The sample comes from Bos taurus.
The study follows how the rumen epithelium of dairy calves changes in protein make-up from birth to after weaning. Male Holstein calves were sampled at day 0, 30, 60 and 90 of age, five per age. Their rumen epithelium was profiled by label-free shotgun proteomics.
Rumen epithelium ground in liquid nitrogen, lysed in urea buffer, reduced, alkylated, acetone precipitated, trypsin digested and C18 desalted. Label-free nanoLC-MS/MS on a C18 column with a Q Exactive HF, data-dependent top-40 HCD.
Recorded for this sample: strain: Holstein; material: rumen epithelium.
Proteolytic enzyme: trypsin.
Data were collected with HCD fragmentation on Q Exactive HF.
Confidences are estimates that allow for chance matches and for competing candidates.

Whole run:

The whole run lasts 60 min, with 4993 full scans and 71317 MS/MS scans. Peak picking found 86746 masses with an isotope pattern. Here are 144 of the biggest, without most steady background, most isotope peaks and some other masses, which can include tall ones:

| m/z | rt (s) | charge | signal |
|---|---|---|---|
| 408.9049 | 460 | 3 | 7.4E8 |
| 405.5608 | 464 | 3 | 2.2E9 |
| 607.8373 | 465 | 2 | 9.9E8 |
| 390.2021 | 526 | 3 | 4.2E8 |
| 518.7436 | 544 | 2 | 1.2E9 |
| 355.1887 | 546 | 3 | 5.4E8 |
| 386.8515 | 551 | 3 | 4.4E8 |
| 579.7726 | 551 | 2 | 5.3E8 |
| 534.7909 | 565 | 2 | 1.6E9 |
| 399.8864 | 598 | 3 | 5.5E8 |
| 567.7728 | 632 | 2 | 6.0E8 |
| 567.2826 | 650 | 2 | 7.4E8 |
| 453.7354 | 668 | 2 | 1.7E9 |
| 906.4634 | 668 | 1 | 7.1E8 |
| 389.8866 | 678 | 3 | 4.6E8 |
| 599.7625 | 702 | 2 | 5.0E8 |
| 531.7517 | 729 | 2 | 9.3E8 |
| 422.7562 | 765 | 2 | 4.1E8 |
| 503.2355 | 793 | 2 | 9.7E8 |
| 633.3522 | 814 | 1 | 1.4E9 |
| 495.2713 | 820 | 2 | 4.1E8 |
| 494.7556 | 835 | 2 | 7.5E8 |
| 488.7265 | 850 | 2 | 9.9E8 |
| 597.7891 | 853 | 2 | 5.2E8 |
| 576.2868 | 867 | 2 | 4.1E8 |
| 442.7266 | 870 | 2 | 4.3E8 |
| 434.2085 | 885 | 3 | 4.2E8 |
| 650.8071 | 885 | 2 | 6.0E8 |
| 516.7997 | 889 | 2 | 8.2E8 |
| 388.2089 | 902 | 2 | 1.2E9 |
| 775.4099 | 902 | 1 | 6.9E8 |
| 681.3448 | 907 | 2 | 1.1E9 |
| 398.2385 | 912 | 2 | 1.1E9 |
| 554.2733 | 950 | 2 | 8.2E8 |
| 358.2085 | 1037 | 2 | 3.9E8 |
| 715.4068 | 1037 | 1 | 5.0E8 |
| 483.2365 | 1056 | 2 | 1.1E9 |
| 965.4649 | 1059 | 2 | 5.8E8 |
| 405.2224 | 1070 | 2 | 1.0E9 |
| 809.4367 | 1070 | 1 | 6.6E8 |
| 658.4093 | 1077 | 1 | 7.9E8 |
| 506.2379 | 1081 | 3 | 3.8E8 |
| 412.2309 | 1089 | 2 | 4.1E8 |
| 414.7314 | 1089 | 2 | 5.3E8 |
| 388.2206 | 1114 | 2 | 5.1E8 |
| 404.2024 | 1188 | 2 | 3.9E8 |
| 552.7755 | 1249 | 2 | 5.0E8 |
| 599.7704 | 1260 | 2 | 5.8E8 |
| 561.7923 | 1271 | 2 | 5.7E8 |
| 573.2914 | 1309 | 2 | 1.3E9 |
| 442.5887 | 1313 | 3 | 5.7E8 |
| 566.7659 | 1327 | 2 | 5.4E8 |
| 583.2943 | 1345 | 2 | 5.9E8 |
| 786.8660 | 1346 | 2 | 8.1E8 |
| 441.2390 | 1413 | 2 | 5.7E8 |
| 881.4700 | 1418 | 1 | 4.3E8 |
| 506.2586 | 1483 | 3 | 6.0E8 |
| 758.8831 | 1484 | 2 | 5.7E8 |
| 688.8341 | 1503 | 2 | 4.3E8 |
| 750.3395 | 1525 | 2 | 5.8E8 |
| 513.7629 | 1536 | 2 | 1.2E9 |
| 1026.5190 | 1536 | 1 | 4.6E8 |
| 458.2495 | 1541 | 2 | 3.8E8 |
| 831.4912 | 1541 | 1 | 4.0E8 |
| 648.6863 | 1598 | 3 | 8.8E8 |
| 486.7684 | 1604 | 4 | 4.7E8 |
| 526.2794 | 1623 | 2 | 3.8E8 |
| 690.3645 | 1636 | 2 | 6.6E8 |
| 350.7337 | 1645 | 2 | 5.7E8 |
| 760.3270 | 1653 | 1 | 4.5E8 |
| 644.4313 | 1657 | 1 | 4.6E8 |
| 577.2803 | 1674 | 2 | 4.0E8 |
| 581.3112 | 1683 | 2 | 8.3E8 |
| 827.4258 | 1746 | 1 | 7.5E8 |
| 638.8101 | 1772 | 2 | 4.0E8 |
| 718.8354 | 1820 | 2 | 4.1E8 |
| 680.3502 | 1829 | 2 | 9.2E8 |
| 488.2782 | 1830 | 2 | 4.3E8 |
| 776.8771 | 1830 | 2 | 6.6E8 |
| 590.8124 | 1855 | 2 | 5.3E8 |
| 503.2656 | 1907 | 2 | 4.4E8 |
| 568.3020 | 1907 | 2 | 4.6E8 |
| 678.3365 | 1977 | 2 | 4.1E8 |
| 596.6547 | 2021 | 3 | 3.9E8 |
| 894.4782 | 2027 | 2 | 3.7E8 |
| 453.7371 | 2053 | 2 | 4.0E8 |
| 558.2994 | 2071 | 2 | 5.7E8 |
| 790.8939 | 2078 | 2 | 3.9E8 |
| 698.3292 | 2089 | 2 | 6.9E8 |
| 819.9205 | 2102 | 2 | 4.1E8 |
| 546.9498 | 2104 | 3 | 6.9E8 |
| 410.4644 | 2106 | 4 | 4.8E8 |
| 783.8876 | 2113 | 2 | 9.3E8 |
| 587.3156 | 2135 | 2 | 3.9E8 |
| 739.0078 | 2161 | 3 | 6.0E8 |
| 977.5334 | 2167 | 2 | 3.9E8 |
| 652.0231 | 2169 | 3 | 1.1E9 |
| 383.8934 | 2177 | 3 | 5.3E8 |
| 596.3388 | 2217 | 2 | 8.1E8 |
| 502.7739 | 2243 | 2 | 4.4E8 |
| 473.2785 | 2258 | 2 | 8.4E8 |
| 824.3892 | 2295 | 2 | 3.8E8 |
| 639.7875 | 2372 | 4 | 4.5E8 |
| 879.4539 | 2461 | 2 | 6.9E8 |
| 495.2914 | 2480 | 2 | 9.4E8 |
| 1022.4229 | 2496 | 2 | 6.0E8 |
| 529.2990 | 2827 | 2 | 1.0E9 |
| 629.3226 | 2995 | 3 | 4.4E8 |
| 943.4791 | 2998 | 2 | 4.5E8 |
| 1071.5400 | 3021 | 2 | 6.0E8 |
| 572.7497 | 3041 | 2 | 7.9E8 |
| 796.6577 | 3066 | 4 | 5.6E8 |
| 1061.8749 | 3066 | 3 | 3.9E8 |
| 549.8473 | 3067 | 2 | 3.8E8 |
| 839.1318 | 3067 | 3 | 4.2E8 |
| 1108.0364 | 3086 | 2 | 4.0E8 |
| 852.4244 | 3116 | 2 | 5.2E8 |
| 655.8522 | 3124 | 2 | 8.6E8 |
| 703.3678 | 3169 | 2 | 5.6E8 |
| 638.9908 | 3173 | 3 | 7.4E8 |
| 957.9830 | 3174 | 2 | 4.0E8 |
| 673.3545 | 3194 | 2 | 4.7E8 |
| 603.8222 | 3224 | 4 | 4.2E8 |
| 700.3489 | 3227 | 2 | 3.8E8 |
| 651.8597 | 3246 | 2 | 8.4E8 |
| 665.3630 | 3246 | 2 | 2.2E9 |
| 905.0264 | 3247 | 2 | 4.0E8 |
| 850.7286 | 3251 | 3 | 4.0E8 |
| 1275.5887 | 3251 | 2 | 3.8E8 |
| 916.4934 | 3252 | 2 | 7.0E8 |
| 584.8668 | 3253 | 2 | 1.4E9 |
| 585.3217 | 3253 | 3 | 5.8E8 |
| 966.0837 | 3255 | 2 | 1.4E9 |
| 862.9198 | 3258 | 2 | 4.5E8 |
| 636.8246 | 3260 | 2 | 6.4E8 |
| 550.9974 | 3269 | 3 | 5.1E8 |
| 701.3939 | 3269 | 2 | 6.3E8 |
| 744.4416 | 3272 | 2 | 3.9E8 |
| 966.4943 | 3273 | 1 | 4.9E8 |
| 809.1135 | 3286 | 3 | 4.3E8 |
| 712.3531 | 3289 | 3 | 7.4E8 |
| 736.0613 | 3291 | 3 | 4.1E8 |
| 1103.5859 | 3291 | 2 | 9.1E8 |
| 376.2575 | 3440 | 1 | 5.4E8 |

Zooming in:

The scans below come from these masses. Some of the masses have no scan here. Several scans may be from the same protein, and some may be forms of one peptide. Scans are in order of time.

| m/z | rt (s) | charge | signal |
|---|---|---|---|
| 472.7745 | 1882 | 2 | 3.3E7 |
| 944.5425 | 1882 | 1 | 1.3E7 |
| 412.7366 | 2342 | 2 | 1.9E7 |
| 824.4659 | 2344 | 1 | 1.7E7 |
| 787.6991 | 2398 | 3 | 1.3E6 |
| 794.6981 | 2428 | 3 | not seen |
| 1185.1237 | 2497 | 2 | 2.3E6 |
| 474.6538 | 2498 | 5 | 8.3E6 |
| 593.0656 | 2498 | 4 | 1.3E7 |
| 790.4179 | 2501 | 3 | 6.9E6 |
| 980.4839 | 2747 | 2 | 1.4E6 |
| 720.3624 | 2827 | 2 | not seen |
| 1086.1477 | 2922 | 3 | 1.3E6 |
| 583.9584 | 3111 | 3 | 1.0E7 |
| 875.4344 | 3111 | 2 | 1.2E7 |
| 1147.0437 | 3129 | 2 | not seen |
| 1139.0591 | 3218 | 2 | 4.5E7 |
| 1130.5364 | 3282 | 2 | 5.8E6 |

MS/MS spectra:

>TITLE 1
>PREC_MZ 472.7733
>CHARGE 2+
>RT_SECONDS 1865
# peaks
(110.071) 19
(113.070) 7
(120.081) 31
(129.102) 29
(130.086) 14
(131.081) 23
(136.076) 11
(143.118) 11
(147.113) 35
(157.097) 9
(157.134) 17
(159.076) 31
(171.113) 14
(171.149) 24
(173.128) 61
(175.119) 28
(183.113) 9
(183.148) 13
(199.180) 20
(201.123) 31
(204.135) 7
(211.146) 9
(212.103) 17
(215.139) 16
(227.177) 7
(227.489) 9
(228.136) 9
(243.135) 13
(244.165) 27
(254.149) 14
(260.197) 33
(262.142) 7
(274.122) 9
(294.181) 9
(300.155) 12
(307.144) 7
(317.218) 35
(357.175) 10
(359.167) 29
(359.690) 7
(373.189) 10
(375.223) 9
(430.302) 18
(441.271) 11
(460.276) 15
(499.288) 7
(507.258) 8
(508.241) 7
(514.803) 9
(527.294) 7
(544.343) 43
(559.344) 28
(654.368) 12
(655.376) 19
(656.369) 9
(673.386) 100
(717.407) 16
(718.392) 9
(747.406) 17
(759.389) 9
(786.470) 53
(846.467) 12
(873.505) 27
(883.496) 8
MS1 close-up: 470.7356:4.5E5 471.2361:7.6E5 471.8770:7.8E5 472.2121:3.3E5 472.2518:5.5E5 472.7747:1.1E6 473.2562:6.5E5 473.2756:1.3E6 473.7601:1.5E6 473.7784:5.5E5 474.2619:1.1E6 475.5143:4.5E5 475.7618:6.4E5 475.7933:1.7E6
Ions assigned:
- 147.113: y1 +K
- 260.197: y2 +L
- 317.218: y3 +G
- 430.302: y4 +L
- 544.343: y5 +N
- 673.386: y6 +E
- 786.470: y7 +L
- 873.505: y8 +S
- 159.076: b2 +AS
- 129.102: y1-H2O
- 130.086: y1-NH3
- 655.376: y6-H2O
- 656.369: y6-NH3
- 254.149: b3-H2O
- 131.081: a2
- 244.165: a3
- 143.118: LG-CO internal
- 171.113: LG internal
- 173.128: SL-CO internal
- 183.113: SL-H2O internal
- 201.123: SL internal
- 215.139: LE-CO internal
- 228.136: NL internal
- 243.135: LE internal
- 357.175: LEN internal
Likeliest peptide: ASLENLGLK [0.99]

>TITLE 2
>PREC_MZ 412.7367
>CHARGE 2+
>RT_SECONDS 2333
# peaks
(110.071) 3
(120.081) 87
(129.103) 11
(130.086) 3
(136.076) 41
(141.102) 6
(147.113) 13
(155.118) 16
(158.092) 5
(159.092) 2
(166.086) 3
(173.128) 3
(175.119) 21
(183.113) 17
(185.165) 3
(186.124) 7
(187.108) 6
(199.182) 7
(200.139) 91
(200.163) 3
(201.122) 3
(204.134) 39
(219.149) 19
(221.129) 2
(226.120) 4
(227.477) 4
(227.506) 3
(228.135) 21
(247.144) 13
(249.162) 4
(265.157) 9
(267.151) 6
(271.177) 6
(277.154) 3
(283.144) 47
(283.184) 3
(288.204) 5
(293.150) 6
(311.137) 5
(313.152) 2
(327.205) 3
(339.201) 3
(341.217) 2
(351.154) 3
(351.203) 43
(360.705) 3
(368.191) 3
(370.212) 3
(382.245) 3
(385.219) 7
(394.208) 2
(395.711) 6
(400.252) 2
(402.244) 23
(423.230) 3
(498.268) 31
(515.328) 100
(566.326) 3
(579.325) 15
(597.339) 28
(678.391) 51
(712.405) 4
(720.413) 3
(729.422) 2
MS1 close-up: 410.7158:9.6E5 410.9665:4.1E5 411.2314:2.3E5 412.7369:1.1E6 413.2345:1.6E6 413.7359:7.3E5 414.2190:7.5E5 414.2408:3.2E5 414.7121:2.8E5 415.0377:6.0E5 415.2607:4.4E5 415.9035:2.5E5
Ions assigned:
- 147.113: y1 +K
- 204.134: y2 +G
- 351.203: y3 +F
- 498.268: y4 +F
- 597.339: y5 +V
- 228.135: b2 +NI
- 327.205: b3 +V
- 129.103: y1-H2O
- 130.086: y1-NH3
- 186.124: y2-H2O
- 187.108: y2-NH3
- 200.139: a2
- 219.149: VF-CO internal
- 247.144: VF internal
- 120.081: imm. F
Likeliest peptide: NIVFFGK [0.99]

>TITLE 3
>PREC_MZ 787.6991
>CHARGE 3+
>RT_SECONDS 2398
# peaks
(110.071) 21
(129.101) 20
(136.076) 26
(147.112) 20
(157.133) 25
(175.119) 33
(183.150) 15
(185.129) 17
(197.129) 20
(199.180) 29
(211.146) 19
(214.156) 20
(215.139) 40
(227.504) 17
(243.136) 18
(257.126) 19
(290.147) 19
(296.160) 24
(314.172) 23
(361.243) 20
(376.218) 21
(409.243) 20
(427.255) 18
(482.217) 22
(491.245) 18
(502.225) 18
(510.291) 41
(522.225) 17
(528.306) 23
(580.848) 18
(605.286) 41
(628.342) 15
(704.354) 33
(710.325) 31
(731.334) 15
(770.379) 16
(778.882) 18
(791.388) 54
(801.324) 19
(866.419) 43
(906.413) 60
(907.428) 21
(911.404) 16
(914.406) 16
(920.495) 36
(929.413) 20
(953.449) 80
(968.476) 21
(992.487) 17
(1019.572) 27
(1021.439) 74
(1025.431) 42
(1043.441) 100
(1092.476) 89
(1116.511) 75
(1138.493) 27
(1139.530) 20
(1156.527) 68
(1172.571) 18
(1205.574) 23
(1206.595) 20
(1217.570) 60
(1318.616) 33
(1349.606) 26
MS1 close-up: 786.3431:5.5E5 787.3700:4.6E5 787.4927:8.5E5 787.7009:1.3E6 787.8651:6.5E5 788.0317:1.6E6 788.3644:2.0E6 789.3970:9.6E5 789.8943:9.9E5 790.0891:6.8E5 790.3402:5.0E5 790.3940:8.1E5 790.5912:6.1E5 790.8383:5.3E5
Ions assigned:
- 147.112: y1 +K
- 376.218: y3 +QT
- 491.245: y4 +D
- 605.286: y5 +N
- 704.354: y6 +V
- 791.388: y7 +S
- 906.413: y8 +N(+0.98)
- 1021.439: y9 +D
- 1092.476: y10 +A
- 1205.574: y11 +L
- 1116.511: y20²⁺
- 243.136: b2 +EL
- 1043.441: b9
- 522.225: b9²⁺
- 1156.527: b10 +I
- 129.101: y1-H2O
- 502.225: y9-H2O²⁺
- 1025.431: b9-H2O
- 215.139: a2
- 157.133: LA-CO internal
- 185.129: LA internal
- 110.071: imm. H
Likeliest peptide: ELTDGHFENILADN(+0.98)SVNDQTK [0.99]

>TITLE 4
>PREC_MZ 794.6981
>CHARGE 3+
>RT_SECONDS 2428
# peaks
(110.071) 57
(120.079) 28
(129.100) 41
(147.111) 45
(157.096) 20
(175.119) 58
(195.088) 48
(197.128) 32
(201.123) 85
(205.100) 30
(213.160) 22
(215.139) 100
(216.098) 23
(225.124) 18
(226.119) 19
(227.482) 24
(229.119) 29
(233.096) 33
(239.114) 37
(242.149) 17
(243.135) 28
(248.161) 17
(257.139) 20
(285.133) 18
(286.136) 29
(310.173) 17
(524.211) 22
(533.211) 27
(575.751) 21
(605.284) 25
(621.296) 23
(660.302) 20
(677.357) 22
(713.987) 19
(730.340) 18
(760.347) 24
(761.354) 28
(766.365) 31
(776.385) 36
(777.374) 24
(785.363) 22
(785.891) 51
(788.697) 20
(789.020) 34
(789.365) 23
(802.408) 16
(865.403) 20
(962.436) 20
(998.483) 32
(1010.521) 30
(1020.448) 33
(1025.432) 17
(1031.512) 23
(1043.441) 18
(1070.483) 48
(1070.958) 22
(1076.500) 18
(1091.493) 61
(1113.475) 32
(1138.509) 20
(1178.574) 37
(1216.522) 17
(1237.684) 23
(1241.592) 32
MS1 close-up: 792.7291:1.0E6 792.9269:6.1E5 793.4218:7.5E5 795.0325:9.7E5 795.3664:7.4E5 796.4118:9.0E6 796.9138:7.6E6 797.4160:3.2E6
Ions assigned:
- 147.111: y1 +K
- 248.161: y2 +T
- 605.284: y5 +NDQ
- 1020.448: y9
- 1091.493: y10 +A
- 865.403: y15²⁺
- 962.436: y17²⁺ +GH
- 1070.483: y19²⁺ +TD
- 713.987: y19³⁺
- 243.135: b2 +EL
- 533.211: b9²⁺
- 129.100: y1-H2O
- 225.124: b2-H2O
- 524.211: b9-H2O²⁺
- 730.340: b13-H2O²⁺
- 215.139: a2
- 788.697: prec-H2O³⁺
- 789.020: prec-NH3³⁺
- 110.071: imm. H
- 120.079: imm. F
Likeliest peptide: ELTDGHFENILADNSVNDQTK plus a sodium ion in place of a proton (+21.982 Da), site not determined [0.40]

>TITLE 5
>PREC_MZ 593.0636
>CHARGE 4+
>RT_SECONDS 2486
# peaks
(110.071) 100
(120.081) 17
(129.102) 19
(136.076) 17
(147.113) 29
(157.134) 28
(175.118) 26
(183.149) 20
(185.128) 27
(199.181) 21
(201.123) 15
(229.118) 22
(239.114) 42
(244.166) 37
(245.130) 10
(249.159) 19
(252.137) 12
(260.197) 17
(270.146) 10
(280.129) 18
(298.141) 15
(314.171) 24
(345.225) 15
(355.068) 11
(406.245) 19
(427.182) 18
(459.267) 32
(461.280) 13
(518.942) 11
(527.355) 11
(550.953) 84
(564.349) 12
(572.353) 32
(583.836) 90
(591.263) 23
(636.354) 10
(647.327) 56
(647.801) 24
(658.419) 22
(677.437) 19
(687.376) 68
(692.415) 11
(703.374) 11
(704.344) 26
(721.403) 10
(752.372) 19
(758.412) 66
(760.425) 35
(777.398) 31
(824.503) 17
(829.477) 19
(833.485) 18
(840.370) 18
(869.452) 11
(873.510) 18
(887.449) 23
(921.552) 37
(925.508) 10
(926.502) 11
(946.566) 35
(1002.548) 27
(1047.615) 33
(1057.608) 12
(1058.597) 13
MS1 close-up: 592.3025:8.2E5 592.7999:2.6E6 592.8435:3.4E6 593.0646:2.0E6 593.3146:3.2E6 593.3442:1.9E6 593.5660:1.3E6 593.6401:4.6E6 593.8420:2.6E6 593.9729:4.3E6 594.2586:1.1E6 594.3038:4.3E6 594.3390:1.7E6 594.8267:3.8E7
Ions assigned:
- 175.118: y1 +R
- 564.349: y4 +YII
- 677.437: y5 +I
- 824.503: y6 +F
- 921.552: y7 +P
- 461.280: y7²⁺
- 647.801: b11-NH3²⁺
- 199.181: a2
- 110.071: imm. H
- 120.081: imm. F
- 136.076: imm. Y
Likeliest peptide: ILQHKDEFNADHPFIYIIR [0.90]

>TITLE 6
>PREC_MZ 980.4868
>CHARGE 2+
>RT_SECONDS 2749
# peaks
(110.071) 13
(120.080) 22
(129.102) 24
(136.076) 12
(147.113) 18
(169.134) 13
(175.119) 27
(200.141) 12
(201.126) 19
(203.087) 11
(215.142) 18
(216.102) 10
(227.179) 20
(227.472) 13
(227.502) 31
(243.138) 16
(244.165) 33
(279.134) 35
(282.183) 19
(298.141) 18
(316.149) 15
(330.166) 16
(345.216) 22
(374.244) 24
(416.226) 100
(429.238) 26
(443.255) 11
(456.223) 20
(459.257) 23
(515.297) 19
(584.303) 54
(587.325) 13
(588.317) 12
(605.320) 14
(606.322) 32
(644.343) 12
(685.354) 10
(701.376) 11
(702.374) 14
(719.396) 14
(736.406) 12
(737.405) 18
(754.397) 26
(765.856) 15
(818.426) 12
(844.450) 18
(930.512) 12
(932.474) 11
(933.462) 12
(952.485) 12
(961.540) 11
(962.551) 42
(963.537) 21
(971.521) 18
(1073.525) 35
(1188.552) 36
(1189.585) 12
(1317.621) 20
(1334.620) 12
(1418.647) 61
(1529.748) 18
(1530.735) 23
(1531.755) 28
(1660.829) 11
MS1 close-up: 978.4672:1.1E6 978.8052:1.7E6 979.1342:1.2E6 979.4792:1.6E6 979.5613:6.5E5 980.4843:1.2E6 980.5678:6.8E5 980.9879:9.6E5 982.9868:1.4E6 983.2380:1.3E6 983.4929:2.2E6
Ions assigned:
- 175.119: y1 +R
- 416.226: y4 +PGS
- 515.297: y5 +V
- 644.343: y6 +E
- 844.450: y8 +SI
- 1073.525: y11 +GGD
- 1188.552: y12 +D
- 1418.647: y14 +TE
- 429.238: b4
- 282.183: b3-H2O
- 754.397: b7-H2O
- 298.141: DSI-H2O internal
- 316.149: DSI internal
- 330.166: SLE internal
- 443.255: SLEI internal
Likeliest peptide: VSLEITEDGGDSIEVPGSR [0.90]

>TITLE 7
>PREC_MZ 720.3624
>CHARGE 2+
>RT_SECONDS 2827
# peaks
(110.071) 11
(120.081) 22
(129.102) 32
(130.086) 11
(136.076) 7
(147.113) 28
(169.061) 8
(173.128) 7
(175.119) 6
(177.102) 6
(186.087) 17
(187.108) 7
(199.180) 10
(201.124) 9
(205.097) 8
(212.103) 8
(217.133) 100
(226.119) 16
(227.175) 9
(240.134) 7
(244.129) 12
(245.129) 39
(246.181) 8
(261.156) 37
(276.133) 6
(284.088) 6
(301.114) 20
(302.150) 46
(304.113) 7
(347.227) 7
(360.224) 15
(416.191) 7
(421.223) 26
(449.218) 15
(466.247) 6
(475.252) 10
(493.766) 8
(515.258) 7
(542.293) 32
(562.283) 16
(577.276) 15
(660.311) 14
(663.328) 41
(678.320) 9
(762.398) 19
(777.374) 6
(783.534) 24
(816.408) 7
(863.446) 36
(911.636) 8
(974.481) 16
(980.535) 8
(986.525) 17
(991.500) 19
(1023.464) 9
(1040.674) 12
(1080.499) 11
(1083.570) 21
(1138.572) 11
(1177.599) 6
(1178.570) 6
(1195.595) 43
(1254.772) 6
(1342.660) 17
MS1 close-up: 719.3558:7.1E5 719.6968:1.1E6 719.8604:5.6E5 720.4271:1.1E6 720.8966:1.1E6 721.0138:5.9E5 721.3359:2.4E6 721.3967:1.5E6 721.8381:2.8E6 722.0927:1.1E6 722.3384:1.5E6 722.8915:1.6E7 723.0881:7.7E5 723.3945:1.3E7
Ions assigned:
- 147.113: y1 +K
- 261.156: y2 +N
- 360.224: y3 +V
- 475.252: y4 +D
- 562.283: y5 +S
- 663.328: y6 +T
- 762.398: y7 +V
- 863.446: y8 +T
- 991.500: y9 +Q
- 1138.572: y10 +F
- 1195.595: y11 +G
- 1342.660: y12 +F
- 245.129: b2 +PF
- 302.150: b3 +G
- 449.218: b4 +F
- 577.276: b5 +Q
- 678.320: b6 +T
- 1080.499: b10
- 129.102: y1-H2O
- 130.086: y1-NH3
- 244.129: y2-NH3
- 974.481: y9-NH3
- 1178.570: y11-NH3
- 660.311: b6-H2O
- 217.133: a2
- 421.223: a4
- 173.128: TV-CO internal
- 177.102: FG-CO internal
- 201.124: TV internal
- 205.097: FG internal
- 276.133: FQ internal
- 304.113: TSD internal
- 120.081: imm. F
Likeliest peptide: PFGFQTVTSDVNK [0.99]

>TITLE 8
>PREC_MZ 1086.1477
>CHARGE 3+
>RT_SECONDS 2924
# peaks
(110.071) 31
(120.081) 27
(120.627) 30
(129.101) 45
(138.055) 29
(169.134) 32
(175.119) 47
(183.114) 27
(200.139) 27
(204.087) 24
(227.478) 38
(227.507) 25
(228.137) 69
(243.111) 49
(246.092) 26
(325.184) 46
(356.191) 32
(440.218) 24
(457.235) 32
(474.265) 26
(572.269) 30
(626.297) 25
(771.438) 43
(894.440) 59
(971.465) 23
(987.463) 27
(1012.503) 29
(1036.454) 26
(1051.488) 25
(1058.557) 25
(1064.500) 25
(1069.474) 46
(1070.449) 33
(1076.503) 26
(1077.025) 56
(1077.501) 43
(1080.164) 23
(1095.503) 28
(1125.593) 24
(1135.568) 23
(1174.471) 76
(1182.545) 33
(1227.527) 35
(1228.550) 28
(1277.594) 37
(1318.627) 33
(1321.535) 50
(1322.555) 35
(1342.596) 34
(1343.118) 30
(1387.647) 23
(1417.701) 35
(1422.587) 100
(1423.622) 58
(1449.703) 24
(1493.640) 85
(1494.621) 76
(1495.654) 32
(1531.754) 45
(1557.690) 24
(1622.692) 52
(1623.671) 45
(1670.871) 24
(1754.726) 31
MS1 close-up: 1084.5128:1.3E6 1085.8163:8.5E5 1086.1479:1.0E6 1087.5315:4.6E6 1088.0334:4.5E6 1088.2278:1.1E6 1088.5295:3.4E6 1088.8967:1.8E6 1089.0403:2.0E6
Ions assigned:
- 1495.654: y14
- 1343.118: y24²⁺
- 228.137: b2 +IN
- 356.191: b3 +Q
- 457.235: b4 +T
- 572.269: b5 +D
- 1125.593: b10
- 1387.647: b12 +MM
- 129.101: y1-H2O
- 440.218: b4-NH3
- 200.139: a2
- 1080.164: prec-H2O³⁺
- 110.071: imm. H
- 120.081: imm. F
Likeliest peptide: INQTDTKPVQMMNMEATFCMGHIDGVNCK [0.70]

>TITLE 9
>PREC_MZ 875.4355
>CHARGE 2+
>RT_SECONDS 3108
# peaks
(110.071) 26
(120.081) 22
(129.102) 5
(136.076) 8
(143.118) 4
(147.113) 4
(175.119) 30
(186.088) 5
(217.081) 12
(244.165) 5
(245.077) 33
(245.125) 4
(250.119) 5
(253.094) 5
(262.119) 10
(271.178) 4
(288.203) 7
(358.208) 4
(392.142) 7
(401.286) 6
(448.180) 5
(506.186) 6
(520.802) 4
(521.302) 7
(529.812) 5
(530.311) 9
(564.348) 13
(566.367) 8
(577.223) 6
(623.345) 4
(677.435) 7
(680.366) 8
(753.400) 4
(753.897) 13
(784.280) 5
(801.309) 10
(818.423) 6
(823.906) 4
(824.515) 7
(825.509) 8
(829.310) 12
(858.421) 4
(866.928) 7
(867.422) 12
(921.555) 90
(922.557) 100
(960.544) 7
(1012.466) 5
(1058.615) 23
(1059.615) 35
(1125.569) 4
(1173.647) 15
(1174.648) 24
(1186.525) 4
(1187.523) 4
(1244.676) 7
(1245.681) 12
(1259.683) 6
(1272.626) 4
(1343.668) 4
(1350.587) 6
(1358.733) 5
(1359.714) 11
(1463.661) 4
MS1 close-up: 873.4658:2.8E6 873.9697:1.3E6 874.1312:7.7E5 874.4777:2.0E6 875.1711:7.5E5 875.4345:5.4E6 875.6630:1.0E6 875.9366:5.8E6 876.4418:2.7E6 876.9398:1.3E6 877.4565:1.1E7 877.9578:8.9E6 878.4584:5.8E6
Against scan 5, the neutral mass is about 619.37 Da lighter. Shared peaks include scan 5's y1, y4, y5 and y7.
Ions assigned:
- 175.119: y1 +R
- 288.203: y2 +I
- 401.286: y3 +I
- 564.348: y4 +Y
- 677.435: y5 +I
- 921.555: y7 +PF
- 1058.615: y8 +H
- 529.812: y8²⁺
- 1173.647: y9 +D
- 1244.676: y10 +A
- 1358.733: y11 +N
- 753.400: y12²⁺ +F
- 245.077: b2 +DE
- 392.142: b3 +F
- 506.186: b4 +N
- 577.223: b5 +A
- 829.310: b7 +DH
- 1186.525: b10 +PFI
- 271.178: y2-NH3
- 521.302: y8-NH3²⁺
- 217.081: a2
- 866.928: prec-NH3²⁺
- 186.088: NA internal
- 253.094: DH internal
- 262.119: FN internal
- 448.180: FNAD internal
- 110.071: imm. H
- 120.081: imm. F
- 136.076: imm. Y
- 922.557: y7 iso1
- 1187.523: b10 iso1
Likeliest peptide: DEFNADHPFIYIIR [0.99]

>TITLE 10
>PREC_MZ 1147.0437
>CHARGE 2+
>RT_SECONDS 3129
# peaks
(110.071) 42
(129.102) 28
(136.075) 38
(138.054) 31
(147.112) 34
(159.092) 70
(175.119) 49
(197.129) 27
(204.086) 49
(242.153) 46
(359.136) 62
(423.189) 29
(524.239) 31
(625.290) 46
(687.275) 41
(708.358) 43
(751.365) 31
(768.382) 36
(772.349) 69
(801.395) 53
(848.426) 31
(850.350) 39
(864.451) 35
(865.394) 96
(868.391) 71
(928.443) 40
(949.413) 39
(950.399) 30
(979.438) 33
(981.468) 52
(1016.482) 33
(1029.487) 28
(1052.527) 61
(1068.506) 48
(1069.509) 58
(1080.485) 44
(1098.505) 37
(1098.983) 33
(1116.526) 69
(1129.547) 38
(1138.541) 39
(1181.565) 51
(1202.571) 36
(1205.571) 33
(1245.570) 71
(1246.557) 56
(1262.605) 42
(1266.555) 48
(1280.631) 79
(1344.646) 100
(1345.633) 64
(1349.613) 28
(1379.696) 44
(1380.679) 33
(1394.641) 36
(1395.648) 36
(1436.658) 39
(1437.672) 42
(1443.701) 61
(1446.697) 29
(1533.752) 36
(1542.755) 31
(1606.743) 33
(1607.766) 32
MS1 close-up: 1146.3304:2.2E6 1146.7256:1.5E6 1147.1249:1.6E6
Ions assigned:
- 147.112: y1 +K
- 865.394: y8
- 979.438: y9 +N
- 1080.485: y10 +T
- 1266.555: y11 +W
- 1394.641: y12 +Q
- 242.153: b2 +QL
- 129.102: y1-H2O
- 801.395: y8-CH4SO
- 1016.482: y10-CH4SO
- 1202.571: y11-CH4SO
- 768.382: b7-H2O
- 1138.541: prec-NH3²⁺
- 159.092: imm. W
- 1395.648: y12 iso1
Likeliest peptide: QLNSETLLQWTNPSMM(+15.99)ANAK [0.55] or QLNSETLLQWTNPSM(+15.99)MANAK [0.35]

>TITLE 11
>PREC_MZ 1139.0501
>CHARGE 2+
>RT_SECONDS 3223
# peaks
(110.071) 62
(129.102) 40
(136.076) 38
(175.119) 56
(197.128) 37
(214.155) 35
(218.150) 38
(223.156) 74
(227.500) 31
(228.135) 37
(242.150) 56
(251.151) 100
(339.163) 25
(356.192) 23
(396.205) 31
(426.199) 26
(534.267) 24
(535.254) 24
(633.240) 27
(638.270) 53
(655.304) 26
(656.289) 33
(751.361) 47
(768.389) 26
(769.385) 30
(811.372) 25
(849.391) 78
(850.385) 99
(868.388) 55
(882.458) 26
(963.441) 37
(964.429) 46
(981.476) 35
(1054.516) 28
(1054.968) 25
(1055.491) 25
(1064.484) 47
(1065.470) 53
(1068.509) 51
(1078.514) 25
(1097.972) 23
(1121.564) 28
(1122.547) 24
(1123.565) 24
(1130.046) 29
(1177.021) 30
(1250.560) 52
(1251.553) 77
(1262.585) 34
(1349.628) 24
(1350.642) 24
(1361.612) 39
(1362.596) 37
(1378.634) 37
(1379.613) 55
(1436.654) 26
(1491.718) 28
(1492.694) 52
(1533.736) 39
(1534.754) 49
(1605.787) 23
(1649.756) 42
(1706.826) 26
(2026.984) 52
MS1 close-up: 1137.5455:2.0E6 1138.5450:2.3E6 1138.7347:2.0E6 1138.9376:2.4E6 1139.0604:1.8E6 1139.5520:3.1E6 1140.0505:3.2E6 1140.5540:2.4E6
Ions assigned:
- 218.150: y2 +AK
- 534.267: y5 +MAN
- 849.391: y8 +PSM
- 963.441: y9 +N
- 1064.484: y10 +T
- 1250.560: y11 +W
- 1378.634: y12 +Q
- 1491.718: y13 +L
- 242.150: b2 +QL
- 356.192: b3 +N
- 129.102: y1-H2O
- 1361.612: y12-NH3
- 339.163: b3-NH3
- 426.199: b4-NH3
- 655.304: b6-H2O
- 656.289: b6-NH3
- 768.389: b7-H2O
- 769.385: b7-NH3
- 882.458: b8-NH3
- 214.155: a2
- 1130.046: prec-H2O²⁺
- 1251.553: y11 iso1
Likeliest peptide: QLNSETLLQWTNPSMMANAK [0.99]

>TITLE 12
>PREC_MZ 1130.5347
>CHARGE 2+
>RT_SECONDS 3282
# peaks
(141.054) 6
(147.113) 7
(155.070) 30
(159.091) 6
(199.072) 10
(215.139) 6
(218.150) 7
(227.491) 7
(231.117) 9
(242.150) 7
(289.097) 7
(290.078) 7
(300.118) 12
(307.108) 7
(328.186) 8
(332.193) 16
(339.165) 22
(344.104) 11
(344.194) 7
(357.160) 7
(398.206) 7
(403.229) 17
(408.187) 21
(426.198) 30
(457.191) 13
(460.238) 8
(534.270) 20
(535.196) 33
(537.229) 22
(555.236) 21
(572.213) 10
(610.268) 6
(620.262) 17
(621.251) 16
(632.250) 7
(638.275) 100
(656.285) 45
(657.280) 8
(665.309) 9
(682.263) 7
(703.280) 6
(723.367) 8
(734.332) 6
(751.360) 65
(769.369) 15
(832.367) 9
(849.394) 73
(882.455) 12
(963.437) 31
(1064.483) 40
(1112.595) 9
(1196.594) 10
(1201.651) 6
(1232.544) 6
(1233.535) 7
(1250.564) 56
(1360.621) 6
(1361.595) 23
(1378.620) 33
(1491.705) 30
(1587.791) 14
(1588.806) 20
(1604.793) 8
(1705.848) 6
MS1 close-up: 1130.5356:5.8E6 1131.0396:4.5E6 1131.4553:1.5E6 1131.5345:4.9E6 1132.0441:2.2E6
Relative to scan 11, the neutral mass is about 17.03 Da lighter. The peaks in common include scan 11's y2, y5, y8, y9, y10, y11, y12 and y13. Shifted by that mass: scan 11's b3 to 339.165.
Ions assigned:
- 147.113: y1 +K
- 218.150: y2 +A
- 332.193: y3 +N
- 403.229: y4 +A
- 534.270: y5 +M
- 665.309: y6 +M
- 849.394: y8 +PS
- 963.437: y9 +N
- 1064.483: y10 +T
- 1250.564: y11 +W
- 1378.620: y12 +Q
- 1491.705: y13 +L
- 1604.793: y14 +L
- 1705.848: y15 +T
- 339.165: b3 +(-17.03)-QLN
- 426.198: b4 +S
- 555.236: b5 +E
- 656.285: b6 +T
- 769.369: b7 +L
- 882.455: b8 +L
- 1196.594: b10 +QW
- 734.332: y7-H2O
- 832.367: y8-NH3
- 1232.544: y11-H2O
- 1233.535: y11-NH3
- 1360.621: y12-H2O
- 1361.595: y12-NH3
- 408.187: b4-H2O
- 537.229: b5-H2O
- 638.275: b6-H2O
- 751.360: b7-H2O
- 215.139: TL internal
- 242.150: LQ internal
- 632.250: PSMMAN internal
- 159.091: imm. W
Likeliest peptide: (-17.03)-QLNSETLLQWTNPSMMANAK [0.99]

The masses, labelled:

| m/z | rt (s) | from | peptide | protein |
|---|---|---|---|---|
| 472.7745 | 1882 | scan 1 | ASLENLGLK | SERPINB5 |
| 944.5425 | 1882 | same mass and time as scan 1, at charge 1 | ASLENLGLK | SERPINB5 |
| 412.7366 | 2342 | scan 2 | NIVFFGK | SERPINB5 |
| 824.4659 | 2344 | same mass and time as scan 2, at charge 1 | NIVFFGK | SERPINB5 |
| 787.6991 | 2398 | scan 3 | ELTDGHFENILADN(+0.98)SVNDQTK | SERPINB5 |
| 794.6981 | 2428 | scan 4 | ELTDGHFENILADNSVNDQTK + a sodium ion in place of a proton (+21.982 Da) (site open) (only a guess) | SERPINB5, if the peptide is right |
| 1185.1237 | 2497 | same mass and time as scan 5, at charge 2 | ILQHKDEFNADHPFIYIIR | SERPINB5 |
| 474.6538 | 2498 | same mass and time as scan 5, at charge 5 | ILQHKDEFNADHPFIYIIR | SERPINB5 |
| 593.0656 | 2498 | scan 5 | ILQHKDEFNADHPFIYIIR | SERPINB5 |
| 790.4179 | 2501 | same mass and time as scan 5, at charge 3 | ILQHKDEFNADHPFIYIIR | SERPINB5 |
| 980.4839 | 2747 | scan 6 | VSLEITEDGGDSIEVPGSR | SERPINB5 |
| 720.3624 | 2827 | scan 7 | PFGFQTVTSDVNK | SERPINB5 |
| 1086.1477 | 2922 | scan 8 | INQTDTKPVQMMNMEATFCMGHIDGVNCK (uncertain) | SERPINB5, if the peptide is right |
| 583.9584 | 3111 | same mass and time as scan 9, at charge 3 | DEFNADHPFIYIIR | SERPINB5 |
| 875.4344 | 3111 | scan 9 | DEFNADHPFIYIIR | SERPINB5 |
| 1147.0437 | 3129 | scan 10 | QLNSETLLQWTNPSMM(+15.99)ANAK (site uncertain) | SERPINB5 |
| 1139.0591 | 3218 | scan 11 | QLNSETLLQWTNPSMMANAK | SERPINB5 |
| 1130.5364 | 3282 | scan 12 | (-17.03)-QLNSETLLQWTNPSMMANAK | SERPINB5 |

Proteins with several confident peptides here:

- Scans 1, 2, 3, 5, 6, 7, 9, 10, 11 and 12: 8 peptides of Serpin B5 (SERPINB5, A0A3Q1NF64). These scans cover residues 111-123, 182-202, 293-312, 330-338, 366-403 and 409-415 of its 419 residues. Scans 4 and 8 may belong here too.